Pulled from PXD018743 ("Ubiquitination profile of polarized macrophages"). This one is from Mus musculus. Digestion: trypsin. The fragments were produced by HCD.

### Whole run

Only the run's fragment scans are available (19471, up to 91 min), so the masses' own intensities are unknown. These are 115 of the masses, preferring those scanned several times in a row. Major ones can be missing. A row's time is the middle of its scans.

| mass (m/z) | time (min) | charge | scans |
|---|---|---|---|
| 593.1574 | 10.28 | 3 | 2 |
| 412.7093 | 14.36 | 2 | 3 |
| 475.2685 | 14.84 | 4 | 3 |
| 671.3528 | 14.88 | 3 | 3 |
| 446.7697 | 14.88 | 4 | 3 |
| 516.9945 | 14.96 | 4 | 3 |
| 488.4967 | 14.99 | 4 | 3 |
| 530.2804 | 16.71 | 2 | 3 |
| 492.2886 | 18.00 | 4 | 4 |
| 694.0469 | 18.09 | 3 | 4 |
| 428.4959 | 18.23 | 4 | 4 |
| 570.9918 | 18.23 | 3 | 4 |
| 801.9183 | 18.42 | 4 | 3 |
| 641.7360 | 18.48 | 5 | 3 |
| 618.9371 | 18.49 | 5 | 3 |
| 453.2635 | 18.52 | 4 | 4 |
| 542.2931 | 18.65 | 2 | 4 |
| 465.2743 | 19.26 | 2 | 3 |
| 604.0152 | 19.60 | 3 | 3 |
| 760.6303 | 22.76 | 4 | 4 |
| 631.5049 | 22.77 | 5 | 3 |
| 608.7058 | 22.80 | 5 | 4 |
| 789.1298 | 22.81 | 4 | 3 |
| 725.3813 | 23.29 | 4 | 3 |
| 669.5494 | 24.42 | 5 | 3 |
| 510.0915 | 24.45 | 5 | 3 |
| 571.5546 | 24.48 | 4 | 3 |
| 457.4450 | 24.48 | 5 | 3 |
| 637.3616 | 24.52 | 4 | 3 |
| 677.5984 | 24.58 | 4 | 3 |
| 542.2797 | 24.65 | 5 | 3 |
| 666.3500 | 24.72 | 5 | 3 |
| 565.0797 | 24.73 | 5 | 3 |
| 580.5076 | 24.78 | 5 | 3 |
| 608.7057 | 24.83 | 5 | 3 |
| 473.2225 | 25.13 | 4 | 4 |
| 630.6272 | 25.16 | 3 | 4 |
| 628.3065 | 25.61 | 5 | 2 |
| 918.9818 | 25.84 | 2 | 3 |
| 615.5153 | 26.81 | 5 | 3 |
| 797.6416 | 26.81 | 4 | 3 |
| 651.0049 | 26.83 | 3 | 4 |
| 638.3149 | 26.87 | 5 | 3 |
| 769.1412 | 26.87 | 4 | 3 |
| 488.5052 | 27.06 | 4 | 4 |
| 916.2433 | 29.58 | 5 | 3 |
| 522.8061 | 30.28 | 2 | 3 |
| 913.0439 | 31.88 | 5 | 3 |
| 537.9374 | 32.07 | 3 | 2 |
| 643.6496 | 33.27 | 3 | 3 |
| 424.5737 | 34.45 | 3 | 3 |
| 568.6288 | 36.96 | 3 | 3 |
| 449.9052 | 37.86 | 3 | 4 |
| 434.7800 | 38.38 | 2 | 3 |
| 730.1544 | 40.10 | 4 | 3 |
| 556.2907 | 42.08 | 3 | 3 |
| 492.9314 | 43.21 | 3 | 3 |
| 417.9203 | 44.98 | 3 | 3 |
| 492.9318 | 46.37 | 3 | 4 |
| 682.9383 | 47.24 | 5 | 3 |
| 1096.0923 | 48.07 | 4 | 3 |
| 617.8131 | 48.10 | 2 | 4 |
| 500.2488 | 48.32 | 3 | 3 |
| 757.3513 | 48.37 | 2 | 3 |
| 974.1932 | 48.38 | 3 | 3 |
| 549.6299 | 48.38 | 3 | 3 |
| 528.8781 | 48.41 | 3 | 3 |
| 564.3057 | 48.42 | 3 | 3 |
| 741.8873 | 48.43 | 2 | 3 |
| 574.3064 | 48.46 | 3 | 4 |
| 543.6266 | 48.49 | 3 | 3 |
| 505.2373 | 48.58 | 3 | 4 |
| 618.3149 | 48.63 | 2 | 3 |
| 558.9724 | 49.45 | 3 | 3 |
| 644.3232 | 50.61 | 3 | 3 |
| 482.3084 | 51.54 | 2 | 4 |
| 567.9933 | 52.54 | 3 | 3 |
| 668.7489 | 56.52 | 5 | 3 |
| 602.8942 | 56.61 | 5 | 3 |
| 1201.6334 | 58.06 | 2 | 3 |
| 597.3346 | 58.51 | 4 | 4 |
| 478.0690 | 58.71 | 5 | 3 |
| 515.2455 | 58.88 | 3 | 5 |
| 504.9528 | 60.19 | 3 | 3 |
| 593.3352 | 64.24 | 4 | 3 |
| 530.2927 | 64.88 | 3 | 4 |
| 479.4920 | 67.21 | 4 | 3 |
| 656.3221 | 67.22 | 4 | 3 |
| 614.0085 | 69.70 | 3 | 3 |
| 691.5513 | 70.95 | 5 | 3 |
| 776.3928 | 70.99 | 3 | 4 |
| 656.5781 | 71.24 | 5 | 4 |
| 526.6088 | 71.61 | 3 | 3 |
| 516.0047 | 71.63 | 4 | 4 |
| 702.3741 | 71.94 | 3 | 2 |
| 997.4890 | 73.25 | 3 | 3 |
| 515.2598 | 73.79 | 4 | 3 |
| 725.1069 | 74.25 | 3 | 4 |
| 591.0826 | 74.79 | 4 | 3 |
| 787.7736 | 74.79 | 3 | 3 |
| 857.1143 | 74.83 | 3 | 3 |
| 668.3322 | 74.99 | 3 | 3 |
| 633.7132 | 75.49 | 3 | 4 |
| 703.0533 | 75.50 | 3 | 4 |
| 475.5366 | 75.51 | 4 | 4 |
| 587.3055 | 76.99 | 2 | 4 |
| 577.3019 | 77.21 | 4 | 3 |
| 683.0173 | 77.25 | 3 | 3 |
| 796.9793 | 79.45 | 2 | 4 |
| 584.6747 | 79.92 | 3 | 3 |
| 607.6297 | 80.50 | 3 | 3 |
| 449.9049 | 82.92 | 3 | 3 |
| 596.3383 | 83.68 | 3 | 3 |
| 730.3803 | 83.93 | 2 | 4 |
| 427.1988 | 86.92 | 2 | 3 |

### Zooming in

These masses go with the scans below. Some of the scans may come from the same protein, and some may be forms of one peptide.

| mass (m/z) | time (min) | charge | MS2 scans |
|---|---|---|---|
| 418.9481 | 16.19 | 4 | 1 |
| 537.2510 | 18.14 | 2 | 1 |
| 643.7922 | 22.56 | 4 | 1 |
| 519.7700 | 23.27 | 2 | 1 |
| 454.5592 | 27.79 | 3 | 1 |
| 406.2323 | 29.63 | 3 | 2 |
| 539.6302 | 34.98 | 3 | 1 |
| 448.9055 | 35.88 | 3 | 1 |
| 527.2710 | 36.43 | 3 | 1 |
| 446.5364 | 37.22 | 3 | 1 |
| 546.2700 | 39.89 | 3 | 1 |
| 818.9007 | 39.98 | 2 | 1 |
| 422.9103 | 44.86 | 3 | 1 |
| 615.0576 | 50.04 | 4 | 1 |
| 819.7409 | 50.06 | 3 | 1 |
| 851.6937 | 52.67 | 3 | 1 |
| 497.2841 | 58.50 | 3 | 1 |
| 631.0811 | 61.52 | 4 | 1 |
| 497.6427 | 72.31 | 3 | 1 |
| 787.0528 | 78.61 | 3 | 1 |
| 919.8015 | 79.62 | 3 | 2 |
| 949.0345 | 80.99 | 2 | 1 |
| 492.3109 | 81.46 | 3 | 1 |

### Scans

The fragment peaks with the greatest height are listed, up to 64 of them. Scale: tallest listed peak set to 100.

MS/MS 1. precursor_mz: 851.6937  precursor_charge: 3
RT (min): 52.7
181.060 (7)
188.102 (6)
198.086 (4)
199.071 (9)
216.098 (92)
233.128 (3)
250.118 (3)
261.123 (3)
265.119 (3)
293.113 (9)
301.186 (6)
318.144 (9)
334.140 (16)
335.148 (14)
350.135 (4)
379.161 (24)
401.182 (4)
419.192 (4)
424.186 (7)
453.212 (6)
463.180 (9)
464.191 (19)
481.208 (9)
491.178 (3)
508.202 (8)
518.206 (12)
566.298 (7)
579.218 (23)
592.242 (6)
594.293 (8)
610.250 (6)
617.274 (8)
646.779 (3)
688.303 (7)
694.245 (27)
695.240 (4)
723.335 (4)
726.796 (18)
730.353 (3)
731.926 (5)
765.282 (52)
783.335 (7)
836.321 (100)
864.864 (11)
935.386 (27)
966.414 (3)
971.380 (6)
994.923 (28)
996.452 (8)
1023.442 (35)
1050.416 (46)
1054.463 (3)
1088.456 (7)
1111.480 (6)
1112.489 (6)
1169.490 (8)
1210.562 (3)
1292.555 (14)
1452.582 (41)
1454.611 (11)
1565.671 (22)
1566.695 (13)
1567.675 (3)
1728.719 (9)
Call: TNYEGPYYIC(+57.02)K(+114.04)DVAADDEC(+57.02)R 0.99
Protein: C3H1-type domain-containing protein (Zc3h7a, Q3UBH9)
Peak assignments: 335.148: y2 +C(+57.02)R, 464.191: y3 +E, 579.218: y4 +D, 694.245: y5 +D, 765.282: y6 +A, 836.321: y7 +A, 935.386: y8 +V, 1050.416: y9 +D, 1292.555: y10 +K(+114.04), 646.779: y10++, 1452.582: y11 +C(+57.02), 726.796: y11++, 1565.671: y12 +I, 783.335: y12++, 1728.719: y13 +Y, 864.864: y13++, 994.923: y15++ +PY, 1023.442: y16++ +G, 1169.490: y18++ +YE, 216.098: b2 +TN, 379.161: b3 +Y, 508.202: b4 +E, 198.086: b2-H2O, 199.071: b2-NH3, 491.178: b4-NH3, 971.380: b8-NH3, 188.102: a2, 233.128: internal PY-CO, 261.123: internal PY, 265.119: internal YE-CO, 293.113: internal YE, 318.144: internal GPY, 350.135: internal YEG, 424.186: internal PYY, 481.208: internal GPYY, 617.274: internal C(+57.02)K(+114.04)DV

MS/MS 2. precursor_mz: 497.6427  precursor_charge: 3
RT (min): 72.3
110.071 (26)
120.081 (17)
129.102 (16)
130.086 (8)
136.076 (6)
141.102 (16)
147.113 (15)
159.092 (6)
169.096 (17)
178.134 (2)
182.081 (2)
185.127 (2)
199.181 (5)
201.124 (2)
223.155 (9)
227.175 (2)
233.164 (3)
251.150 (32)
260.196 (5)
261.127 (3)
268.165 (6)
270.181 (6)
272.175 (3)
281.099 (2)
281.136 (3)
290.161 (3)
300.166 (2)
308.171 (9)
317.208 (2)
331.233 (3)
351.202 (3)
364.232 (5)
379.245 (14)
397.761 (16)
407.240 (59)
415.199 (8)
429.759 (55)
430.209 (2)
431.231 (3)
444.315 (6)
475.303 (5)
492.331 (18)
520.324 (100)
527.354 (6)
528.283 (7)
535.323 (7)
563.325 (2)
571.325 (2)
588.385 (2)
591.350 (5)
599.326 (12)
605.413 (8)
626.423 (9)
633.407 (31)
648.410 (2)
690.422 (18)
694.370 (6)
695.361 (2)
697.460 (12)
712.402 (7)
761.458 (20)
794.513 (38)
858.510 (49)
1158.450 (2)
Call: HLGVILPAVM(+15.99)LALK 0.99
Protein: Stalled ribosome sensor GCN1 (Gcn1, E9PVA8)
Peak assignments: 147.113: y1 +K, 260.196: y2 +L, 331.233: y3 +A, 444.315: y4 +L, 591.350: y5 +M(+15.99), 690.422: y6 +V, 761.458: y7 +A, 858.510: y8 +P, 429.759: y8++, 251.150: b2 +HL, 308.171: b3 +G, 407.240: b4 +V, 520.324: b5 +I, 633.407: b6 +L, 317.208: b6++, 129.102: y1-H2O, 130.086: y1-NH3, 527.354: y5-CH4SO, 626.423: y6-CH4SO, 697.460: y7-CH4SO, 794.513: y8-CH4SO, 397.761: y8-CH4SO++, 290.161: b3-H2O, 223.155: a2, 379.245: a4, 492.331: a5, 605.413: a6, 141.102: internal PA-CO, 169.096: internal PA, 185.127: internal LA, 199.181: internal IL-CO, 227.175: internal IL, 261.127: internal M(+15.99)L, 268.165: internal PAV, 270.181: internal LGV, 415.199: internal PAVM(+15.99), 431.231: internal AVM(+15.99)L, 528.283: internal PAVM(+15.99)L, 599.326: internal PAVM(+15.99)LA, 110.071: Imm-H

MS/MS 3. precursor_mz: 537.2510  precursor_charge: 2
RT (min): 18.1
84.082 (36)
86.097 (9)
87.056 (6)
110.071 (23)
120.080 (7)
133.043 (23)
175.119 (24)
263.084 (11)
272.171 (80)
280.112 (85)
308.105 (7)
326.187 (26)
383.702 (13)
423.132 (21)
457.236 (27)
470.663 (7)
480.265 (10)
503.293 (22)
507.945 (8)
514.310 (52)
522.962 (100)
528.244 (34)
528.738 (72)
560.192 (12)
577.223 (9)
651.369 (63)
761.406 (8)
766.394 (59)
Call: C(+57.02)FDHK(+114.04)PR 0.99
Protein: C3H1-type domain-containing protein (Zc3h7a, Q3UBH9)
Peak assignments: 175.119: y1 +R, 272.171: y2 +P, 514.310: y3 +K(+114.04), 651.369: y4 +H, 326.187: y4++, 766.394: y5 +D, 383.702: y5++, 457.236: y6++ +F, 308.105: b2 +C(+57.02)F, 423.132: b3 +D, 560.192: b4 +H, 133.043: a1, 280.112: a2, 528.244: prec-H2O++, 528.738: prec-NH3++, 110.071: Imm-H, 120.080: Imm-F

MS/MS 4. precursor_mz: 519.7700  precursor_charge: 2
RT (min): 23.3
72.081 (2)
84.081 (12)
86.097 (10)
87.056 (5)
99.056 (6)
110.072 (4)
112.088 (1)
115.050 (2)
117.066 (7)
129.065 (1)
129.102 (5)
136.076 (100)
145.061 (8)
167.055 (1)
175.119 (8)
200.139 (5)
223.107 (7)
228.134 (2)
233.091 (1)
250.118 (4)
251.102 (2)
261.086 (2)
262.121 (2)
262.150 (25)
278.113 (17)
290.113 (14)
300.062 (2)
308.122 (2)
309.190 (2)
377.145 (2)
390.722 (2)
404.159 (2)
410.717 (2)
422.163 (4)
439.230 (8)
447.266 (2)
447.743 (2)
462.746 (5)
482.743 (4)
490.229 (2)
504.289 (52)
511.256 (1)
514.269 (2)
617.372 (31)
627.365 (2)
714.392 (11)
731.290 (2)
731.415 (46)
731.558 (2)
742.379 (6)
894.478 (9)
Call: GSYNIK(+114.04)SR 0.99
Protein: Rho GDP-dissociation inhibitor 1 (Arhgdia, Q99PT1)
Peak assignments: 175.119: y1 +R, 262.150: y2 +S, 504.289: y3 +K(+114.04), 617.372: y4 +I, 309.190: y4++, 731.415: y5 +N, 894.478: y6 +Y, 447.743: y6++, 145.061: b2 +GS, 308.122: b3 +Y, 422.163: b4 +N, 714.392: y5-NH3, 439.230: y6-NH3++, 482.743: y7-NH3++, 290.113: b3-H2O, 404.159: b4-H2O, 117.066: a2, 511.256: prec-NH3++, 200.139: internal NI-CO, 223.107: internal SY-CO, 228.134: internal NI, 233.091: internal SY-H2O, 250.118: internal YN-CO, 251.102: internal SY, 278.113: internal YN, 86.097: Imm-L/I, 87.056: Imm-N, 112.088: Imm-R-NH3, 136.076: Imm-Y

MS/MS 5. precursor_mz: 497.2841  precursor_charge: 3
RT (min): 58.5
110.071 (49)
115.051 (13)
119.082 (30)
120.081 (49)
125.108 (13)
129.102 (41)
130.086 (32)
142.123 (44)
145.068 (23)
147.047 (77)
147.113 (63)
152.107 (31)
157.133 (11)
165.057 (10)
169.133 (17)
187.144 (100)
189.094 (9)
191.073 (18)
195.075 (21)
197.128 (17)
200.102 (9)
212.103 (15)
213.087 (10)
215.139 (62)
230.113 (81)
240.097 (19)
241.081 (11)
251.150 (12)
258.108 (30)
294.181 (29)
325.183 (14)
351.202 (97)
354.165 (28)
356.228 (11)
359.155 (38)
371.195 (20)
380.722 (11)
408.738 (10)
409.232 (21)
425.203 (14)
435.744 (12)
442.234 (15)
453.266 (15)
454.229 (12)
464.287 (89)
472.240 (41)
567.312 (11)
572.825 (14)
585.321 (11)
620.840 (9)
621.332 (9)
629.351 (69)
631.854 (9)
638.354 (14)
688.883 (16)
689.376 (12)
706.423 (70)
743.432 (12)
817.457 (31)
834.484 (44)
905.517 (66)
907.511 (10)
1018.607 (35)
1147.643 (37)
Call: LTQELAQK(+114.04)LGFK 0.99
Protein: C3H1-type domain-containing protein (Zc3h7a, Q3UBH9)
Peak assignments: 147.113: y1 +K, 294.181: y2 +F, 351.202: y3 +G, 464.287: y4 +L, 706.423: y5 +K(+114.04), 834.484: y6 +Q, 905.517: y7 +A, 453.266: y7++, 1018.607: y8 +L, 1147.643: y9 +E, 638.354: y10++ +Q, 688.883: y11++ +T, 215.139: b2 +LT, 472.240: b4 +QE, 585.321: b5 +L, 129.102: y1-H2O, 130.086: y1-NH3, 817.457: y6-NH3, 409.232: y6-NH3++, 629.351: y10-H2O++, 197.128: b2-H2O, 325.183: b3-H2O, 454.229: b4-H2O, 567.312: b5-H2O, 187.144: a2, 200.102: internal AQ, 212.103: internal TQ-H2O, 230.113: internal TQ, 240.097: internal QE-H2O, 258.108: internal QE, 356.228: internal K(+114.04)L, 359.155: internal TQE, 120.081: Imm-F

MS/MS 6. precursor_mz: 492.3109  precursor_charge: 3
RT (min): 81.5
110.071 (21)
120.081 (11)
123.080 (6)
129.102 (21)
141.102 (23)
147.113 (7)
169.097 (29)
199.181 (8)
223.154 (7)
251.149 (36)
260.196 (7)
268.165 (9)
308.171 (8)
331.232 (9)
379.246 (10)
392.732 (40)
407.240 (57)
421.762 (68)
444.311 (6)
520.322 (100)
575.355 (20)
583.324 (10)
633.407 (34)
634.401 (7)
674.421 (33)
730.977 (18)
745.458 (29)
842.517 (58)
Against scan 2, this peptide measures about 16.00 Da lighter. Recurring here: scan 2's b3, b4, b5, b6, y1, y2, y3 and y4. Shifted by that mass, divided by the ion's charge: scan 2's y5 to 575.355, y6 to 674.421, y7 to 745.458, y8 to 842.517, y8++ to 421.762.
Call: HLGVILPAVMLALK 0.99
Protein: Stalled ribosome sensor GCN1 (Gcn1, E9PVA8)
Peak assignments: 147.113: y1 +K, 260.196: y2 +L, 331.232: y3 +A, 444.311: y4 +L, 575.355: y5 +M, 674.421: y6 +V, 745.458: y7 +A, 842.517: y8 +P, 421.762: y8++, 251.149: b2 +HL, 308.171: b3 +G, 407.240: b4 +V, 520.322: b5 +I, 633.407: b6 +L, 129.102: y1-H2O, 223.154: a2, 379.246: a4, 141.102: internal PA-CO, 169.097: internal PA, 268.165: internal PAV, 583.324: internal PAVMLA, 110.071: Imm-H

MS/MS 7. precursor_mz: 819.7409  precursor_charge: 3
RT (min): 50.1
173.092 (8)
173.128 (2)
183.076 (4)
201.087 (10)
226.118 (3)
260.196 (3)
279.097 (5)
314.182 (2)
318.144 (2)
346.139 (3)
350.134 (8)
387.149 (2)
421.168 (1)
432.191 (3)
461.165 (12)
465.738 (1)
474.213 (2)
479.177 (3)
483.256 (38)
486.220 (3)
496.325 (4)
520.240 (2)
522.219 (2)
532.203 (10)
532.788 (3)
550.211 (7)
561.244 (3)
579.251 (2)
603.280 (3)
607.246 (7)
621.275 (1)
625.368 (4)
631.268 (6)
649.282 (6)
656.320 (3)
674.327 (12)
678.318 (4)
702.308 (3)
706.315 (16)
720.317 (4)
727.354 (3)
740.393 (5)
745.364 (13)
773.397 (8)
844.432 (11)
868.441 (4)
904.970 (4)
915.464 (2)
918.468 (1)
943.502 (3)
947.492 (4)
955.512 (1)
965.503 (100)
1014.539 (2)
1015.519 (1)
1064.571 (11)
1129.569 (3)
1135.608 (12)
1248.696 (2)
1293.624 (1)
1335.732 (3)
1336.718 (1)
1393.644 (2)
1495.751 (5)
Call: EAYDAVAK(+114.04)C(+57.02)SLAVPQDEHVIK 0.99
Protein: C3H1-type domain-containing protein (Zc3h7a, Q3UBH9)
Peak assignments: 260.196: y2 +IK, 496.325: y4 +HV, 625.368: y5 +E, 740.393: y6 +D, 868.441: y7 +Q, 965.503: y8 +P, 483.256: y8++, 1064.571: y9 +V, 532.788: y9++, 1135.608: y10 +A, 1248.696: y11 +L, 1335.732: y12 +S, 1495.751: y13 +C(+57.02), 904.970: y15++ +AK(+114.04), 201.087: b2 +EA, 479.177: b4 +YD, 550.211: b5 +A, 649.282: b6 +V, 720.317: b7 +A, 1393.644: b12, 947.492: y8-H2O, 183.076: b2-H2O, 346.139: b3-H2O, 461.165: b4-H2O, 532.203: b5-H2O, 631.268: b6-H2O, 702.308: b7-H2O, 173.092: a2, 522.219: a5, 226.118: internal PQ, 279.097: internal YD, 314.182: internal AK(+114.04), 350.134: internal AYD, 421.168: internal AYDA, 432.191: internal C(+57.02)SLA, 474.213: internal AK(+114.04)C(+57.02), 561.244: internal AK(+114.04)C(+57.02)S, 607.246: internal PQDEH, 706.315: internal PQDEHV

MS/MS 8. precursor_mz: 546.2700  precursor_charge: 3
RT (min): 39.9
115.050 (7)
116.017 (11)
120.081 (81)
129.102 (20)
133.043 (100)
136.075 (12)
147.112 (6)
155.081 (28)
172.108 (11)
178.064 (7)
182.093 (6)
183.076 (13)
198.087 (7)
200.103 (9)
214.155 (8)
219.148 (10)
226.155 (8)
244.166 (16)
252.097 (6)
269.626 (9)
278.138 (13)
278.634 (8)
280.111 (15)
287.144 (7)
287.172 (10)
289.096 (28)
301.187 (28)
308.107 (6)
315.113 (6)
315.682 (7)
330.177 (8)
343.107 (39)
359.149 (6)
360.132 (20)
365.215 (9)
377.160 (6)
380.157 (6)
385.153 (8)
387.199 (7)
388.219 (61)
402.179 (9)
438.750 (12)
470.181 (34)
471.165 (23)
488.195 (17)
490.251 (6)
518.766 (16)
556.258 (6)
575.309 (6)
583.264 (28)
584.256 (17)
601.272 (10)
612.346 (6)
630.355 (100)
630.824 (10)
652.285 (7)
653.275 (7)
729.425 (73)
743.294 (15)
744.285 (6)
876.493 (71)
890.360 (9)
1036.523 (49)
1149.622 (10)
Call: QAC(+57.02)QIC(+57.02)FVK(+114.04)SGPK 0.99
Protein: C3H1-type domain-containing protein (Zc3h7a, Q3UBH9)
Peak assignments: 147.112: y1 +K, 244.166: y2 +P, 301.187: y3 +G, 388.219: y4 +S, 630.355: y5 +K(+114.04), 315.682: y5++, 729.425: y6 +V, 365.215: y6++, 876.493: y7 +F, 438.750: y7++, 1036.523: y8 +C(+57.02), 518.766: y8++, 575.309: y9++ +I, 200.103: b2 +QA, 360.132: b3 +C(+57.02), 488.195: b4 +Q, 601.272: b5 +I, 129.102: y1-H2O, 226.155: y2-H2O, 612.346: y5-H2O, 630.824: y10-NH3++, 182.093: b2-H2O, 183.076: b2-NH3, 343.107: b3-NH3, 470.181: b4-H2O, 471.165: b4-NH3, 583.264: b5-H2O, 743.294: b6-H2O, 744.285: b6-NH3, 890.360: b7-H2O, 172.108: a2, 155.081: internal GP, 280.111: internal C(+57.02)F-CO, 289.096: internal C(+57.02)Q, 308.107: internal C(+57.02)F, 330.177: internal K(+114.04)S, 387.199: internal K(+114.04)SG, 402.179: internal C(+57.02)QI, 120.081: Imm-F, 133.043: Imm-C(cam)

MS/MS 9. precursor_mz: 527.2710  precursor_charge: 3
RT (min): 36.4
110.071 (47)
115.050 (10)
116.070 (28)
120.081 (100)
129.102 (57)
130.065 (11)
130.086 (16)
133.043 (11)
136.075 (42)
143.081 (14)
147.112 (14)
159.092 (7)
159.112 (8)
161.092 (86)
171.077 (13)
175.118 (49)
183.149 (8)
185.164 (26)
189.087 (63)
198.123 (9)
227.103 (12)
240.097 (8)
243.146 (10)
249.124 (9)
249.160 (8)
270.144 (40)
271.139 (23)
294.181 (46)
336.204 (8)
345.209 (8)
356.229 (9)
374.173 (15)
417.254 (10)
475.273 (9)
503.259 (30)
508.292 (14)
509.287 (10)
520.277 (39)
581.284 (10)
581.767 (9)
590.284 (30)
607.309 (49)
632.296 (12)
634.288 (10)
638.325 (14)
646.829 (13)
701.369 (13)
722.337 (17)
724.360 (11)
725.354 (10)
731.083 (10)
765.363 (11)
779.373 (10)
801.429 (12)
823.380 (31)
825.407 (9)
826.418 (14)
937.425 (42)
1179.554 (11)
Call: TSVIK(+114.04)NTDSPEFK 0.99
Protein: Coiled-coil and C2 domain-containing protein 1A (Cc2d1a, Q8K1A6)
Peak assignments: 147.112: y1 +K, 294.181: y2 +F, 520.277: y4 +PE, 607.309: y5 +S, 722.337: y6 +D, 823.380: y7 +T, 937.425: y8 +N, 1179.554: y9 +K(+114.04), 590.284: y9++, 646.829: y10++ +I, 189.087: b2 +TS, 129.102: y1-H2O, 130.086: y1-NH3, 581.284: y9-H2O++, 581.767: y9-NH3++, 171.077: b2-H2O, 270.144: b3-H2O, 161.092: a2, 227.103: internal PE, 356.229: internal IK(+114.04), 374.173: internal PEF, 120.081: Imm-F

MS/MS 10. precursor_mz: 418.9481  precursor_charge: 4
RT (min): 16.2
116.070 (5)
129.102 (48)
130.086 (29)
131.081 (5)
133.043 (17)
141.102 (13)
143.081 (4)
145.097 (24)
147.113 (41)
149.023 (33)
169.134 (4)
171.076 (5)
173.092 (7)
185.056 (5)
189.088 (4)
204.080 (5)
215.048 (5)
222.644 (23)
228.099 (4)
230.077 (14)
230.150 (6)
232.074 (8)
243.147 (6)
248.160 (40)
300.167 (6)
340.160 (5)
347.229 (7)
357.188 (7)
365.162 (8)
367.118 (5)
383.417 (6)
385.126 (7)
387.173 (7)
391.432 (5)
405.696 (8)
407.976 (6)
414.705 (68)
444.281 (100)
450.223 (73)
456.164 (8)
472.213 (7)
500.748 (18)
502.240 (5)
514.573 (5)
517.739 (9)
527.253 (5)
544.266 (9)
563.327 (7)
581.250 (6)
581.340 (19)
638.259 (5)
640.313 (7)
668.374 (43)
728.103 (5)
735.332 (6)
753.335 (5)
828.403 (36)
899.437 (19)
Call: NK(+114.04)DNSTAC(+57.02)SHPVTK 0.99
Protein: C3H1-type domain-containing protein (Zc3h7a, Q3UBH9)
Peak assignments: 147.113: y1 +K, 248.160: y2 +T, 347.229: y3 +V, 444.281: y4 +P, 222.644: y4++, 581.340: y5 +H, 668.374: y6 +S, 828.403: y7 +C(+57.02), 414.705: y7++, 899.437: y8 +A, 450.223: y8++, 500.748: y9++ +T, 544.266: y10++ +S, 357.188: b2 +NK(+114.04), 472.213: b3 +D, 129.102: y1-H2O, 130.086: y1-NH3, 230.150: y2-H2O, 116.070: y2-NH3++, 563.327: y5-H2O, 405.696: y7-H2O++, 340.160: b2-NH3, 228.099: b3-NH3++, 145.097: internal TA-CO, 171.076: internal ST-H2O, 173.092: internal TA, 189.088: internal ST, 204.080: internal AC(+57.02)-CO, 230.077: internal DN, 232.074: internal AC(+57.02), 367.118: internal C(+57.02)SH-H2O, 385.126: internal C(+57.02)SH, 456.164: internal AC(+57.02)SH, 133.043: Imm-C(cam)

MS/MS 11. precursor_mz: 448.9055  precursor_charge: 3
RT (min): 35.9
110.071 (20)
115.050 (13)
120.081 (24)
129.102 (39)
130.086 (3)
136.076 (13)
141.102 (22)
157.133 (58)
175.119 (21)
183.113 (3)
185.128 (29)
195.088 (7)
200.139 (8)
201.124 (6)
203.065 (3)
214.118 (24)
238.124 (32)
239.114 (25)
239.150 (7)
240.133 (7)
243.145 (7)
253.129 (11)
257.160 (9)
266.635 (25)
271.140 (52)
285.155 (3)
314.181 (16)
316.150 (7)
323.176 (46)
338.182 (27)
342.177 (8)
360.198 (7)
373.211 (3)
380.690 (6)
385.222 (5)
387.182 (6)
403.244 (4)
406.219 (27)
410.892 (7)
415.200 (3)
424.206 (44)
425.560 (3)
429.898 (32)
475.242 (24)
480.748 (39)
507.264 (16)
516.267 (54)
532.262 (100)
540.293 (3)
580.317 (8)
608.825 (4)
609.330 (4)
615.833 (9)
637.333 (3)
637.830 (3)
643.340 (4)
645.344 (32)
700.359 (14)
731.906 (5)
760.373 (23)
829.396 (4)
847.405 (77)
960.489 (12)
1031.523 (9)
Call: AK(+114.04)ALSDLGHYR 0.99
Protein: C3H1-type domain-containing protein (Zc3h7a, Q3UBH9)
Peak assignments: 175.119: y1 +R, 338.182: y2 +Y, 475.242: y3 +H, 238.124: y3++, 532.262: y4 +G, 266.635: y4++, 645.344: y5 +L, 323.176: y5++, 760.373: y6 +D, 380.690: y6++, 847.405: y7 +S, 424.206: y7++, 960.489: y8 +L, 480.748: y8++, 1031.523: y9 +A, 516.267: y9++, 637.333: y10++ +K(+114.04), 314.181: b2 +AK(+114.04), 385.222: b3 +A, 700.359: b6 +LSD, 829.396: y7-H2O, 415.200: y7-H2O++, 507.264: y9-H2O++, 157.133: internal AL-CO, 183.113: internal LS-H2O, 185.128: internal AL, 195.088: internal GH, 201.124: internal LS, 203.065: internal SD, 316.150: internal LSD, 110.071: Imm-H, 136.076: Imm-Y, 637.830: y10++ isotope

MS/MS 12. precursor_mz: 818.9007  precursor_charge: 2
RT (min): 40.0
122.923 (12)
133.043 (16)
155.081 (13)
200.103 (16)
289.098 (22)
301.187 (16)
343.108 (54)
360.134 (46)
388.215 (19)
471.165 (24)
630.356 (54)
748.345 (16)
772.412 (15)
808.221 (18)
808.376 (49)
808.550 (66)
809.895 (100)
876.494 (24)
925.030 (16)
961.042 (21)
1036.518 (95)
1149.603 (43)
The same neutral mass as scan 8, at another charge and at about the same time. Recurring here: scan 8's b2, b3, y3, y4, y5, y7 and y8.
Call: QAC(+57.02)QIC(+57.02)FVK(+114.04)SGPK 0.99
Protein: C3H1-type domain-containing protein (Zc3h7a, Q3UBH9)
Peak assignments: 301.187: y3 +GPK, 388.215: y4 +S, 630.356: y5 +K(+114.04), 876.494: y7 +FV, 1036.518: y8 +C(+57.02), 1149.603: y9 +I, 200.103: b2 +QA, 360.134: b3 +C(+57.02), 343.108: b3-NH3, 471.165: b4-NH3, 809.895: prec-H2O++, 155.081: internal GP, 289.098: internal C(+57.02)Q, 133.043: Imm-C(cam)

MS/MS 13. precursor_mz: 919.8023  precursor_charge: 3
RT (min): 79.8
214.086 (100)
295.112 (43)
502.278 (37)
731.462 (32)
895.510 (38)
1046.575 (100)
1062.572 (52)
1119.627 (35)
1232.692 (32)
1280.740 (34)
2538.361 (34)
Call: FM(+15.99)ENQGASSPGILILTTSLSKPFM(+15.99)R 0.60
Protein: Rho guanine nucleotide exchange factor 6 (Arhgef6, Q8K4I3), if the peptide is right
Peak assignments: 895.510: y16++, 1046.575: y20++, 295.112: b2 +FM(+15.99), 502.278: y4-CH4SO, 1232.692: y11-CH4SO

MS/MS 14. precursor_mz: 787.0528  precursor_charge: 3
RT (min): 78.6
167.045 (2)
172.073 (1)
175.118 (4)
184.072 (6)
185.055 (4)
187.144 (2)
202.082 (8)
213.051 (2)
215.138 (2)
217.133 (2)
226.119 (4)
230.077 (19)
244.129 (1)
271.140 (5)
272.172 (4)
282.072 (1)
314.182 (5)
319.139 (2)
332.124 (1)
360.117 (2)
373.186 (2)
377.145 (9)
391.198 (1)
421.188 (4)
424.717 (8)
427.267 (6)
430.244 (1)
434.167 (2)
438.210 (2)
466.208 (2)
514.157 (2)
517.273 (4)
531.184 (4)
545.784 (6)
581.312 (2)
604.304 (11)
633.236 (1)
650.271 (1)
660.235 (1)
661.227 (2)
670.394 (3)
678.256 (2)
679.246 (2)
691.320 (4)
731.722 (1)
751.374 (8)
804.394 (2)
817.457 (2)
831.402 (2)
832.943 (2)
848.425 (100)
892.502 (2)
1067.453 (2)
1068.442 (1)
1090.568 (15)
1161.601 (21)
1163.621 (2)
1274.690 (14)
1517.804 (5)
Call: NDFGNFFGSVIAK(+114.04)PFSSGTPR 0.99
Protein: C3H1-type domain-containing protein (Zc3h7a, Q3UBH9)
Peak assignments: 175.118: y1 +R, 272.172: y2 +P, 430.244: y4 +GT, 517.273: y5 +S, 604.304: y6 +S, 751.374: y7 +F, 848.425: y8 +P, 424.717: y8++, 1090.568: y9 +K(+114.04), 545.784: y9++, 1161.601: y10 +A, 1274.690: y11 +I, 1517.804: y14 +GSV, 832.943: y15++ +F, 230.077: b2 +ND, 377.145: b3 +F, 434.167: b4 +G, 831.402: y8-NH3, 213.051: b2-NH3, 360.117: b3-NH3, 531.184: b5-NH3, 678.256: b6-NH3, 1067.453: b10-H2O, 1068.442: b10-NH3, 202.082: a2, 172.073: internal GN, 226.119: internal GSV-H2O, 244.129: internal GSV, 314.182: internal AK(+114.04), 319.139: internal FGN, 391.198: internal FGSV, 427.267: internal IAK(+114.04), 466.208: internal FGNF

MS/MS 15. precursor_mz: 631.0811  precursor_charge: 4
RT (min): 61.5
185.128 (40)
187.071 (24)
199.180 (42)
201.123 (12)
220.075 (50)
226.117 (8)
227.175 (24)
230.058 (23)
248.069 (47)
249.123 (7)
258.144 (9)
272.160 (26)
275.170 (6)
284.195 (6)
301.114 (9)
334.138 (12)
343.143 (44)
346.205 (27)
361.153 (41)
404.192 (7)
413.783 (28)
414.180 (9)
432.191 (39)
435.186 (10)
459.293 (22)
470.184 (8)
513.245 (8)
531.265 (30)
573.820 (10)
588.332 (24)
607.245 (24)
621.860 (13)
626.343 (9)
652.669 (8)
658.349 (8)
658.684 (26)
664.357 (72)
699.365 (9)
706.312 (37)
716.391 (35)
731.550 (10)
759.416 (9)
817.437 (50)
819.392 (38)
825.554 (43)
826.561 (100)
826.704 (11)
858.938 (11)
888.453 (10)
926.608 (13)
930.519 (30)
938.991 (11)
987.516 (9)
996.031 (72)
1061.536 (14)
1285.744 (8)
Call: C(+57.02)SLAVPQDEHVIK(+114.04)LTQELAQK 0.99
Protein: C3H1-type domain-containing protein (Zc3h7a, Q3UBH9)
Peak assignments: 275.170: y2 +QK, 346.205: y3 +A, 459.293: y4 +L, 588.332: y5 +E, 716.391: y6 +Q, 817.437: y7 +T, 930.519: y8 +L, 1285.744: y10 +IK(+114.04), 996.031: y16++, 664.357: y16+++, 248.069: b2 +C(+57.02)S, 361.153: b3 +L, 432.191: b4 +A, 531.265: b5 +V, 258.144: y2-NH3, 699.365: y6-NH3, 938.991: y15-NH3++, 987.516: y16-NH3++, 230.058: b2-H2O, 343.143: b3-H2O, 414.180: b4-H2O, 513.245: b5-H2O, 220.075: a2, 404.192: a4, 185.128: internal LA, 201.123: internal SL, 226.117: internal PQ, 272.160: internal SLA, 284.195: internal LAV, 470.184: internal PQDE, 607.245: internal PQDEH, 706.312: internal PQDEHV

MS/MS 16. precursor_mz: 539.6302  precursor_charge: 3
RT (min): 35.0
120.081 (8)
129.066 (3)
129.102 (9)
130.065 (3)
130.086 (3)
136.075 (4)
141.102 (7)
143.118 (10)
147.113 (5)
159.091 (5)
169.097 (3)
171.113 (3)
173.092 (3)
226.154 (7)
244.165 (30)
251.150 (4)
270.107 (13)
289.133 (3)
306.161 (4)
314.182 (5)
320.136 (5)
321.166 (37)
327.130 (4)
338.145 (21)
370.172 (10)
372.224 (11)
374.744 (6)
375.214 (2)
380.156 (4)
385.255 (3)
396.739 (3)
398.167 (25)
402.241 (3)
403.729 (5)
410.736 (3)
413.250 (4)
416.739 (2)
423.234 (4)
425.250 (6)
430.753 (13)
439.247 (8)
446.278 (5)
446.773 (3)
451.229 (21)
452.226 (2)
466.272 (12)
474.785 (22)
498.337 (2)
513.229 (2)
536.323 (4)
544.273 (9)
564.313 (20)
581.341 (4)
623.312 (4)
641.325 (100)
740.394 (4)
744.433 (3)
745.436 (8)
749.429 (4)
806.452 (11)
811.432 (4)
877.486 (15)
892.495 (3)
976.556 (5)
Call: AEHLLK(+114.04)AVPGDGAPK 0.99
Protein: C3H1-type domain-containing protein (Zc3h7a, Q3UBH9)
Peak assignments: 147.113: y1 +K, 244.165: y2 +P, 372.224: y4 +GA, 544.273: y6 +GD, 641.325: y7 +P, 321.166: y7++, 740.394: y8 +V, 811.432: y9 +A, 338.145: b3 +AEH, 451.229: b4 +L, 564.313: b5 +L, 806.452: b6 +K(+114.04), 403.729: b6++, 877.486: b7 +A, 439.247: b7++, 976.556: b8 +V, 129.102: y1-H2O, 130.086: y1-NH3, 226.154: y2-H2O, 623.312: y7-H2O, 320.136: b3-H2O, 173.092: a2, 423.234: a4, 129.066: internal GA, 141.102: internal AP-CO, 143.118: internal AV-CO, 169.097: internal AP, 171.113: internal AV, 251.150: internal HL, 270.107: internal PGD, 314.182: internal K(+114.04)A, 327.130: internal PGDG, 398.167: internal PGDGA, 413.250: internal K(+114.04)AV

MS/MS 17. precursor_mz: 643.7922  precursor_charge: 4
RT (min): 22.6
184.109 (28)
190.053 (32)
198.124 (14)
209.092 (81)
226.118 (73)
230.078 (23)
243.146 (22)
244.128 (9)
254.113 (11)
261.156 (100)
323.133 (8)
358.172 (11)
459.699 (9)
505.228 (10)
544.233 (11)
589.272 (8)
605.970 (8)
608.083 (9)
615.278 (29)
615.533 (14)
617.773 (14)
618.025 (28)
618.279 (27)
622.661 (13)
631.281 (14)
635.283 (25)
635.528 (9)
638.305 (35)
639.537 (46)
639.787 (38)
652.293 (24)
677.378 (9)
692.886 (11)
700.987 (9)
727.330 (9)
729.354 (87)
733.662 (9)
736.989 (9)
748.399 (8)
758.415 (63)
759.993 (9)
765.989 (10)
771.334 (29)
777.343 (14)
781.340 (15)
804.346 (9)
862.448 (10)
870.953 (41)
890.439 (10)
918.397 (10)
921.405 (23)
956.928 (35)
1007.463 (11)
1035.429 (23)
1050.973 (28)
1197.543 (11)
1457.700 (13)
Call: NKDNSTAC(+57.02)SHPVTK(+114.04)HEFEDNK 0.99
Protein: C3H1-type domain-containing protein (Zc3h7a, Q3UBH9)
Peak assignments: 261.156: y2 +NK, 505.228: y4 +ED, 652.293: y5 +F, 781.340: y6 +E, 918.397: y7 +H, 459.699: y7++, 1457.700: y11, 729.354: y11++, 921.405: y14++ +C(+57.02)SH, 956.928: y15++ +A, 1007.463: y16++ +T, 1050.973: y17++ +S, 700.987: y17+++, 777.343: y19+++ +DN, 615.278: y20++++ +K, 243.146: b2 +NK, 358.172: b3 +D, 771.334: b19+++, 244.128: y2-NH3, 226.118: b2-NH3, 639.537: prec-NH3++++, 230.078: internal DN, 615.533: y20++++ isotope, 639.787: prec-NH3++++ isotope

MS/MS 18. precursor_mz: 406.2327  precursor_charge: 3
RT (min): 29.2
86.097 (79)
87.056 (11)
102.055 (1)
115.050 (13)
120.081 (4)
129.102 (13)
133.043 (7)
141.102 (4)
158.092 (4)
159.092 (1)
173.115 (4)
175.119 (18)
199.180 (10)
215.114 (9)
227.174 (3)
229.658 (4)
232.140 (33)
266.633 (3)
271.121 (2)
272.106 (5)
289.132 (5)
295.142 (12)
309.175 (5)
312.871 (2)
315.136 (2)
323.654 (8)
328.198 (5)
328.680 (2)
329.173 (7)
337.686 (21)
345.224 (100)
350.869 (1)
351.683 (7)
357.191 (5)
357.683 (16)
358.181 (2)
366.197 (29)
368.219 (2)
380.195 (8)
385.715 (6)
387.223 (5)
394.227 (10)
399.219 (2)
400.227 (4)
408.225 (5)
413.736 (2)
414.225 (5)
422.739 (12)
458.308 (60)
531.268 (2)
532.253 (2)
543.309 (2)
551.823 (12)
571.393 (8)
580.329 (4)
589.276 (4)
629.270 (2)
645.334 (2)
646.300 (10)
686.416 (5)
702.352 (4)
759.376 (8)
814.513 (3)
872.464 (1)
Call: C(+57.02)KK(+114.04)DILIGR 0.98
Protein: C3H1-type domain-containing protein (Zc3h7a, Q3UBH9)
Peak assignments: 175.119: y1 +R, 232.140: y2 +G, 345.224: y3 +I, 173.115: y3++, 458.308: y4 +L, 229.658: y4++, 571.393: y5 +I, 686.416: y6 +D, 289.132: b2 +C(+57.02)K, 531.268: b3 +K(+114.04), 646.300: b4 +D, 323.654: b4++, 759.376: b5 +I, 380.195: b5++, 872.464: b6 +L, 158.092: y1-NH3, 215.114: y2-NH3, 328.198: y3-NH3, 271.121: b2-H2O, 272.106: b2-NH3, 629.270: b4-NH3, 315.136: b4-NH3++, 133.043: a1, 400.227: prec-H2O+++, 199.180: internal IL-CO, 227.174: internal IL, 86.097: Imm-L/I

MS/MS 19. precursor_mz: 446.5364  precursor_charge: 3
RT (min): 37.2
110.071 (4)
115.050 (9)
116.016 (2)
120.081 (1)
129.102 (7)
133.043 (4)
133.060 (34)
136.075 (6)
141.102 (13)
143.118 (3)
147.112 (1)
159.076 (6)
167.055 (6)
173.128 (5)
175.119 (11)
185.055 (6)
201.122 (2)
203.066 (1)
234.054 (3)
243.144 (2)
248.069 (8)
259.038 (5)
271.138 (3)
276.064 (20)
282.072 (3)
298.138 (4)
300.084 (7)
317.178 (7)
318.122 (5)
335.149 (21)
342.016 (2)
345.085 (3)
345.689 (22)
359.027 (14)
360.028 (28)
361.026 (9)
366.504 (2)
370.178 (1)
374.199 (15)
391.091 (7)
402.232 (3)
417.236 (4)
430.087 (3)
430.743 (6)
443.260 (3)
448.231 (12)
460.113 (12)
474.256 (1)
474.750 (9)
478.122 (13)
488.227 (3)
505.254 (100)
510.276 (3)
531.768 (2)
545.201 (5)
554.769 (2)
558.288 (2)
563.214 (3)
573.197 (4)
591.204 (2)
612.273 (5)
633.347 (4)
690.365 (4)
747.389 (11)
Call: DC(+57.02)DSLK(+114.04)GLC(+57.02)R 0.99
Protein: Prostate tumor-overexpressed gene 1 protein homolog (Ptov1, Q91VU8)
Peak assignments: 175.119: y1 +R, 335.149: y2 +C(+57.02), 448.231: y3 +L, 505.254: y4 +G, 747.389: y5 +K(+114.04), 374.199: y5++, 430.743: y6++ +L, 474.256: y7++ +S, 531.768: y8++ +D, 276.064: b2 +DC(+57.02), 391.091: b3 +D, 478.122: b4 +S, 591.204: b5 +L, 318.122: y2-NH3, 488.227: y4-NH3, 460.113: b4-H2O, 573.197: b5-H2O, 248.069: a2, 563.214: a5, 173.128: internal SL-CO, 185.055: internal DS-H2O, 201.122: internal SL, 203.066: internal DS, 443.260: internal SLK(+114.04), 558.288: internal DSLK(+114.04), 133.043: Imm-C(cam)

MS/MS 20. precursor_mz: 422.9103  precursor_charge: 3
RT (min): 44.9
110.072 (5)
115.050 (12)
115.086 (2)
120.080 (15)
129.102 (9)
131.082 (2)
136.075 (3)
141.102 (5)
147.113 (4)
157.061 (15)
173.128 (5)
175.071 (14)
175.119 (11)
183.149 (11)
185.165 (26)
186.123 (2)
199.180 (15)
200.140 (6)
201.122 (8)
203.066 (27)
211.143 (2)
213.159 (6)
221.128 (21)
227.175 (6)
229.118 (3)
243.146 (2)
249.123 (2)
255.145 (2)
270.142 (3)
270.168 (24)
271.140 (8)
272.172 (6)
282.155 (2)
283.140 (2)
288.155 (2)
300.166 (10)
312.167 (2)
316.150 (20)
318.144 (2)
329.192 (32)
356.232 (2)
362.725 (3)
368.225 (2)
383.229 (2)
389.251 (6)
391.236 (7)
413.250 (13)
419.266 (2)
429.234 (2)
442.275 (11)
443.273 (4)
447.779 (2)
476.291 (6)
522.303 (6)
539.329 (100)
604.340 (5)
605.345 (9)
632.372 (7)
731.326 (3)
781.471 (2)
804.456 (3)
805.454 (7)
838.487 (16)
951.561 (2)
Call: SDLLGK(+114.04)PLGPR 0.99
Protein: Ribonucleoprotein PTB-binding 1 (Raver1, Q9CW46)
Peak assignments: 175.119: y1 +R, 272.172: y2 +P, 329.192: y3 +G, 442.275: y4 +L, 539.329: y5 +P, 270.168: y5++, 781.471: y6 +K(+114.04), 391.236: y6++, 838.487: y7 +G, 476.291: y8++ +L, 203.066: b2 +SD, 316.150: b3 +L, 429.234: b4 +L, 255.145: y2-NH3, 312.167: y3-NH3, 522.303: y5-NH3, 175.071: a2, 288.155: a3, 183.149: internal PL-CO, 199.180: internal LL-CO, 201.122: internal DL-CO, 211.143: internal PL, 227.175: internal LL, 229.118: internal DL, 300.166: internal GK(+114.04), 413.250: internal LGK(+114.04)

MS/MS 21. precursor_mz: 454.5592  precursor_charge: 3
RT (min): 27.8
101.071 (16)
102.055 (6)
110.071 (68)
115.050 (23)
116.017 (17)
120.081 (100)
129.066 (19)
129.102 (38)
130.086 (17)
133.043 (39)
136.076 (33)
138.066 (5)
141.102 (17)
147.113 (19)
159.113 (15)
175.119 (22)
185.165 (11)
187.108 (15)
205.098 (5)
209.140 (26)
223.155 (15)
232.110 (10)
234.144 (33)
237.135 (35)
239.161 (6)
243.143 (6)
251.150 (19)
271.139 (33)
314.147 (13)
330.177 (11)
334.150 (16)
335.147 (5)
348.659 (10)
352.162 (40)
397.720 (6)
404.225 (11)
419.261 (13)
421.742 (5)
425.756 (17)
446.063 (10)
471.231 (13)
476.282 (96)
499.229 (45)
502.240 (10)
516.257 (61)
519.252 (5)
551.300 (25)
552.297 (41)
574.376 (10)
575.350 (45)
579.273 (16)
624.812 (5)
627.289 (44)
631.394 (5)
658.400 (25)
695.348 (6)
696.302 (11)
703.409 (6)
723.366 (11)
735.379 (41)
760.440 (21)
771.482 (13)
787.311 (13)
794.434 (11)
Call: HVDFQC(+57.02)VK(+114.04)SK 0.99
Protein: BTB/POZ domain-containing protein 10 (Btbd10, Q80X66)
Peak assignments: 147.113: y1 +K, 234.144: y2 +S, 476.282: y3 +K(+114.04), 575.350: y4 +V, 735.379: y5 +C(+57.02), 237.135: b2 +HV, 352.162: b3 +D, 499.229: b4 +F, 627.289: b5 +Q, 314.147: b5++, 787.311: b6 +C(+57.02), 129.102: y1-H2O, 130.086: y1-NH3, 334.150: b3-H2O, 209.140: a2, 471.231: a4, 330.177: internal K(+114.04)S, 502.240: internal C(+57.02)VK(+114.04), 101.071: Imm-Q, 110.071: Imm-H, 120.081: Imm-F, 133.043: Imm-C(cam)

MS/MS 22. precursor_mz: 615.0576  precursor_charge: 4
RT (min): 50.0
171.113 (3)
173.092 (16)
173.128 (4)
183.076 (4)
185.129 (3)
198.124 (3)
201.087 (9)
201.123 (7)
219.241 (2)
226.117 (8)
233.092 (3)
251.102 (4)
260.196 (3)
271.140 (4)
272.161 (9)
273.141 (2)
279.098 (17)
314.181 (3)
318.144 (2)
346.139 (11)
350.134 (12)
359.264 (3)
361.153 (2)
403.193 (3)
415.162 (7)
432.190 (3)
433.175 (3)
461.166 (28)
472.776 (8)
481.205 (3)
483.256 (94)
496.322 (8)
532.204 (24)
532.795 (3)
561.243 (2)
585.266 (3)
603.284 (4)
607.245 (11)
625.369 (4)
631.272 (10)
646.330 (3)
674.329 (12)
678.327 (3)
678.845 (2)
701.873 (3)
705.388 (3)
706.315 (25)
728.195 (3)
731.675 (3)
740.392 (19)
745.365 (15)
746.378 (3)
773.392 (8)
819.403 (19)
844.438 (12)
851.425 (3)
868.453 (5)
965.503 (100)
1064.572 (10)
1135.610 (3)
Same neutral mass as scan 7, at another charge and at about the same time. Recurring here: that scan's y5, y6, y7, y8, y8++, y9, y9++ and y10.
Call: EAYDAVAK(+114.04)C(+57.02)SLAVPQDEHVIK 0.99
Protein: C3H1-type domain-containing protein (Zc3h7a, Q3UBH9)
Peak assignments: 260.196: y2 +IK, 359.264: y3 +V, 496.322: y4 +H, 625.369: y5 +E, 740.392: y6 +D, 868.453: y7 +Q, 965.503: y8 +P, 483.256: y8++, 1064.572: y9 +V, 532.795: y9++, 1135.610: y10 +A, 201.087: b2 +EA, 851.425: y7-NH3, 183.076: b2-H2O, 346.139: b3-H2O, 461.166: b4-H2O, 532.204: b5-H2O, 631.272: b6-H2O, 173.092: a2, 171.113: internal AV, 173.128: internal SL-CO, 185.129: internal LA, 198.124: internal PQ-CO, 201.123: internal SL, 226.117: internal PQ, 251.102: internal YD-CO, 272.161: internal SLA, 279.098: internal YD, 314.181: internal AK(+114.04), 350.134: internal AYD, 361.153: internal C(+57.02)SL, 432.190: internal C(+57.02)SLA, 481.205: internal DEHV, 561.243: internal AK(+114.04)C(+57.02)S, 607.245: internal PQDEH, 706.315: internal PQDEHV

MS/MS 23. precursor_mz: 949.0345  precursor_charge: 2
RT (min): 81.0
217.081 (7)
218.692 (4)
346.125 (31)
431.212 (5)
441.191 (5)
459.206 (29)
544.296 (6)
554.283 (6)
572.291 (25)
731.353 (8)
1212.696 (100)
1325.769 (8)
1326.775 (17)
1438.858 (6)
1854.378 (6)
Call: SEEILIPTEIIEK(+114.04)LR 0.90
Protein: C3H1-type domain-containing protein (Zc3h7a, Q3UBH9)
Peak assignments: 1212.696: y9, 1325.769: y10 +I, 1438.858: y11 +L, 217.081: b2 +SE, 346.125: b3 +E, 459.206: b4 +I, 572.291: b5 +L, 441.191: b4-H2O, 554.283: b5-H2O, 431.212: a4, 544.296: a5

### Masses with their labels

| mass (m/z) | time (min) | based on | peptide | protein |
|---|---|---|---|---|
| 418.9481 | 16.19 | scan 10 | NK(+114.04)DNSTAC(+57.02)SHPVTK | Zc3h7a |
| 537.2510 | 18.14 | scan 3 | C(+57.02)FDHK(+114.04)PR | Zc3h7a |
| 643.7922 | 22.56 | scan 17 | NKDNSTAC(+57.02)SHPVTK(+114.04)HEFEDNK | Zc3h7a |
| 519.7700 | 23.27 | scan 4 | GSYNIK(+114.04)SR | Arhgdia |
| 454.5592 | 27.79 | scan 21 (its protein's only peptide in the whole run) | HVDFQC(+57.02)VK(+114.04)SK | Btbd10 (rests on one peptide) |
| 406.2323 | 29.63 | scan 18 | C(+57.02)KK(+114.04)DILIGR | Zc3h7a |
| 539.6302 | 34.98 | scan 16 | AEHLLK(+114.04)AVPGDGAPK | Zc3h7a |
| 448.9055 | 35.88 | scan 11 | AK(+114.04)ALSDLGHYR | Zc3h7a |
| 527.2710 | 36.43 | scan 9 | TSVIK(+114.04)NTDSPEFK | Cc2d1a |
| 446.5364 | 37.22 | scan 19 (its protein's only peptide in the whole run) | DC(+57.02)DSLK(+114.04)GLC(+57.02)R | Ptov1 (rests on one peptide) |
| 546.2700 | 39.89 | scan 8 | QAC(+57.02)QIC(+57.02)FVK(+114.04)SGPK | Zc3h7a |
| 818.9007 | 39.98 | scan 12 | QAC(+57.02)QIC(+57.02)FVK(+114.04)SGPK | Zc3h7a |
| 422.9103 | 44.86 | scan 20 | SDLLGK(+114.04)PLGPR | Raver1 |
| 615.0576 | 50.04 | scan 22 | EAYDAVAK(+114.04)C(+57.02)SLAVPQDEHVIK | Zc3h7a |
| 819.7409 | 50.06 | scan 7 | EAYDAVAK(+114.04)C(+57.02)SLAVPQDEHVIK | Zc3h7a |
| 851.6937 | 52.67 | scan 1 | TNYEGPYYIC(+57.02)K(+114.04)DVAADDEC(+57.02)R | Zc3h7a |
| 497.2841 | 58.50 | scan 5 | LTQELAQK(+114.04)LGFK | Zc3h7a |
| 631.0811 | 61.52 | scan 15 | C(+57.02)SLAVPQDEHVIK(+114.04)LTQELAQK | Zc3h7a |
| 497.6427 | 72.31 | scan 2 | HLGVILPAVM(+15.99)LALK | Gcn1 |
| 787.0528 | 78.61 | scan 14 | NDFGNFFGSVIAK(+114.04)PFSSGTPR | Zc3h7a |
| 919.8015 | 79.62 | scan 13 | FM(+15.99)ENQGASSPGILILTTSLSKPFM(+15.99)R (uncertain) | Arhgef6, if the peptide is right |
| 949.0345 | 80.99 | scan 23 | SEEILIPTEIIEK(+114.04)LR | Zc3h7a |
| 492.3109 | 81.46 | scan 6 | HLGVILPAVMLALK | Gcn1 |

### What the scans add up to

- Scans 1, 3, 5, 7, 8, 10, 11, 12, 14, 15, 16, 17, 18, 22 and 23: 13 peptides of C3H1-type domain-containing protein (Zc3h7a, Q3UBH9). These scans cover residues 78-92, 130-173, 181-195, 412-432, 443-455, 469-477, 496-515, 574-580 and 586-606 of its 970 residues.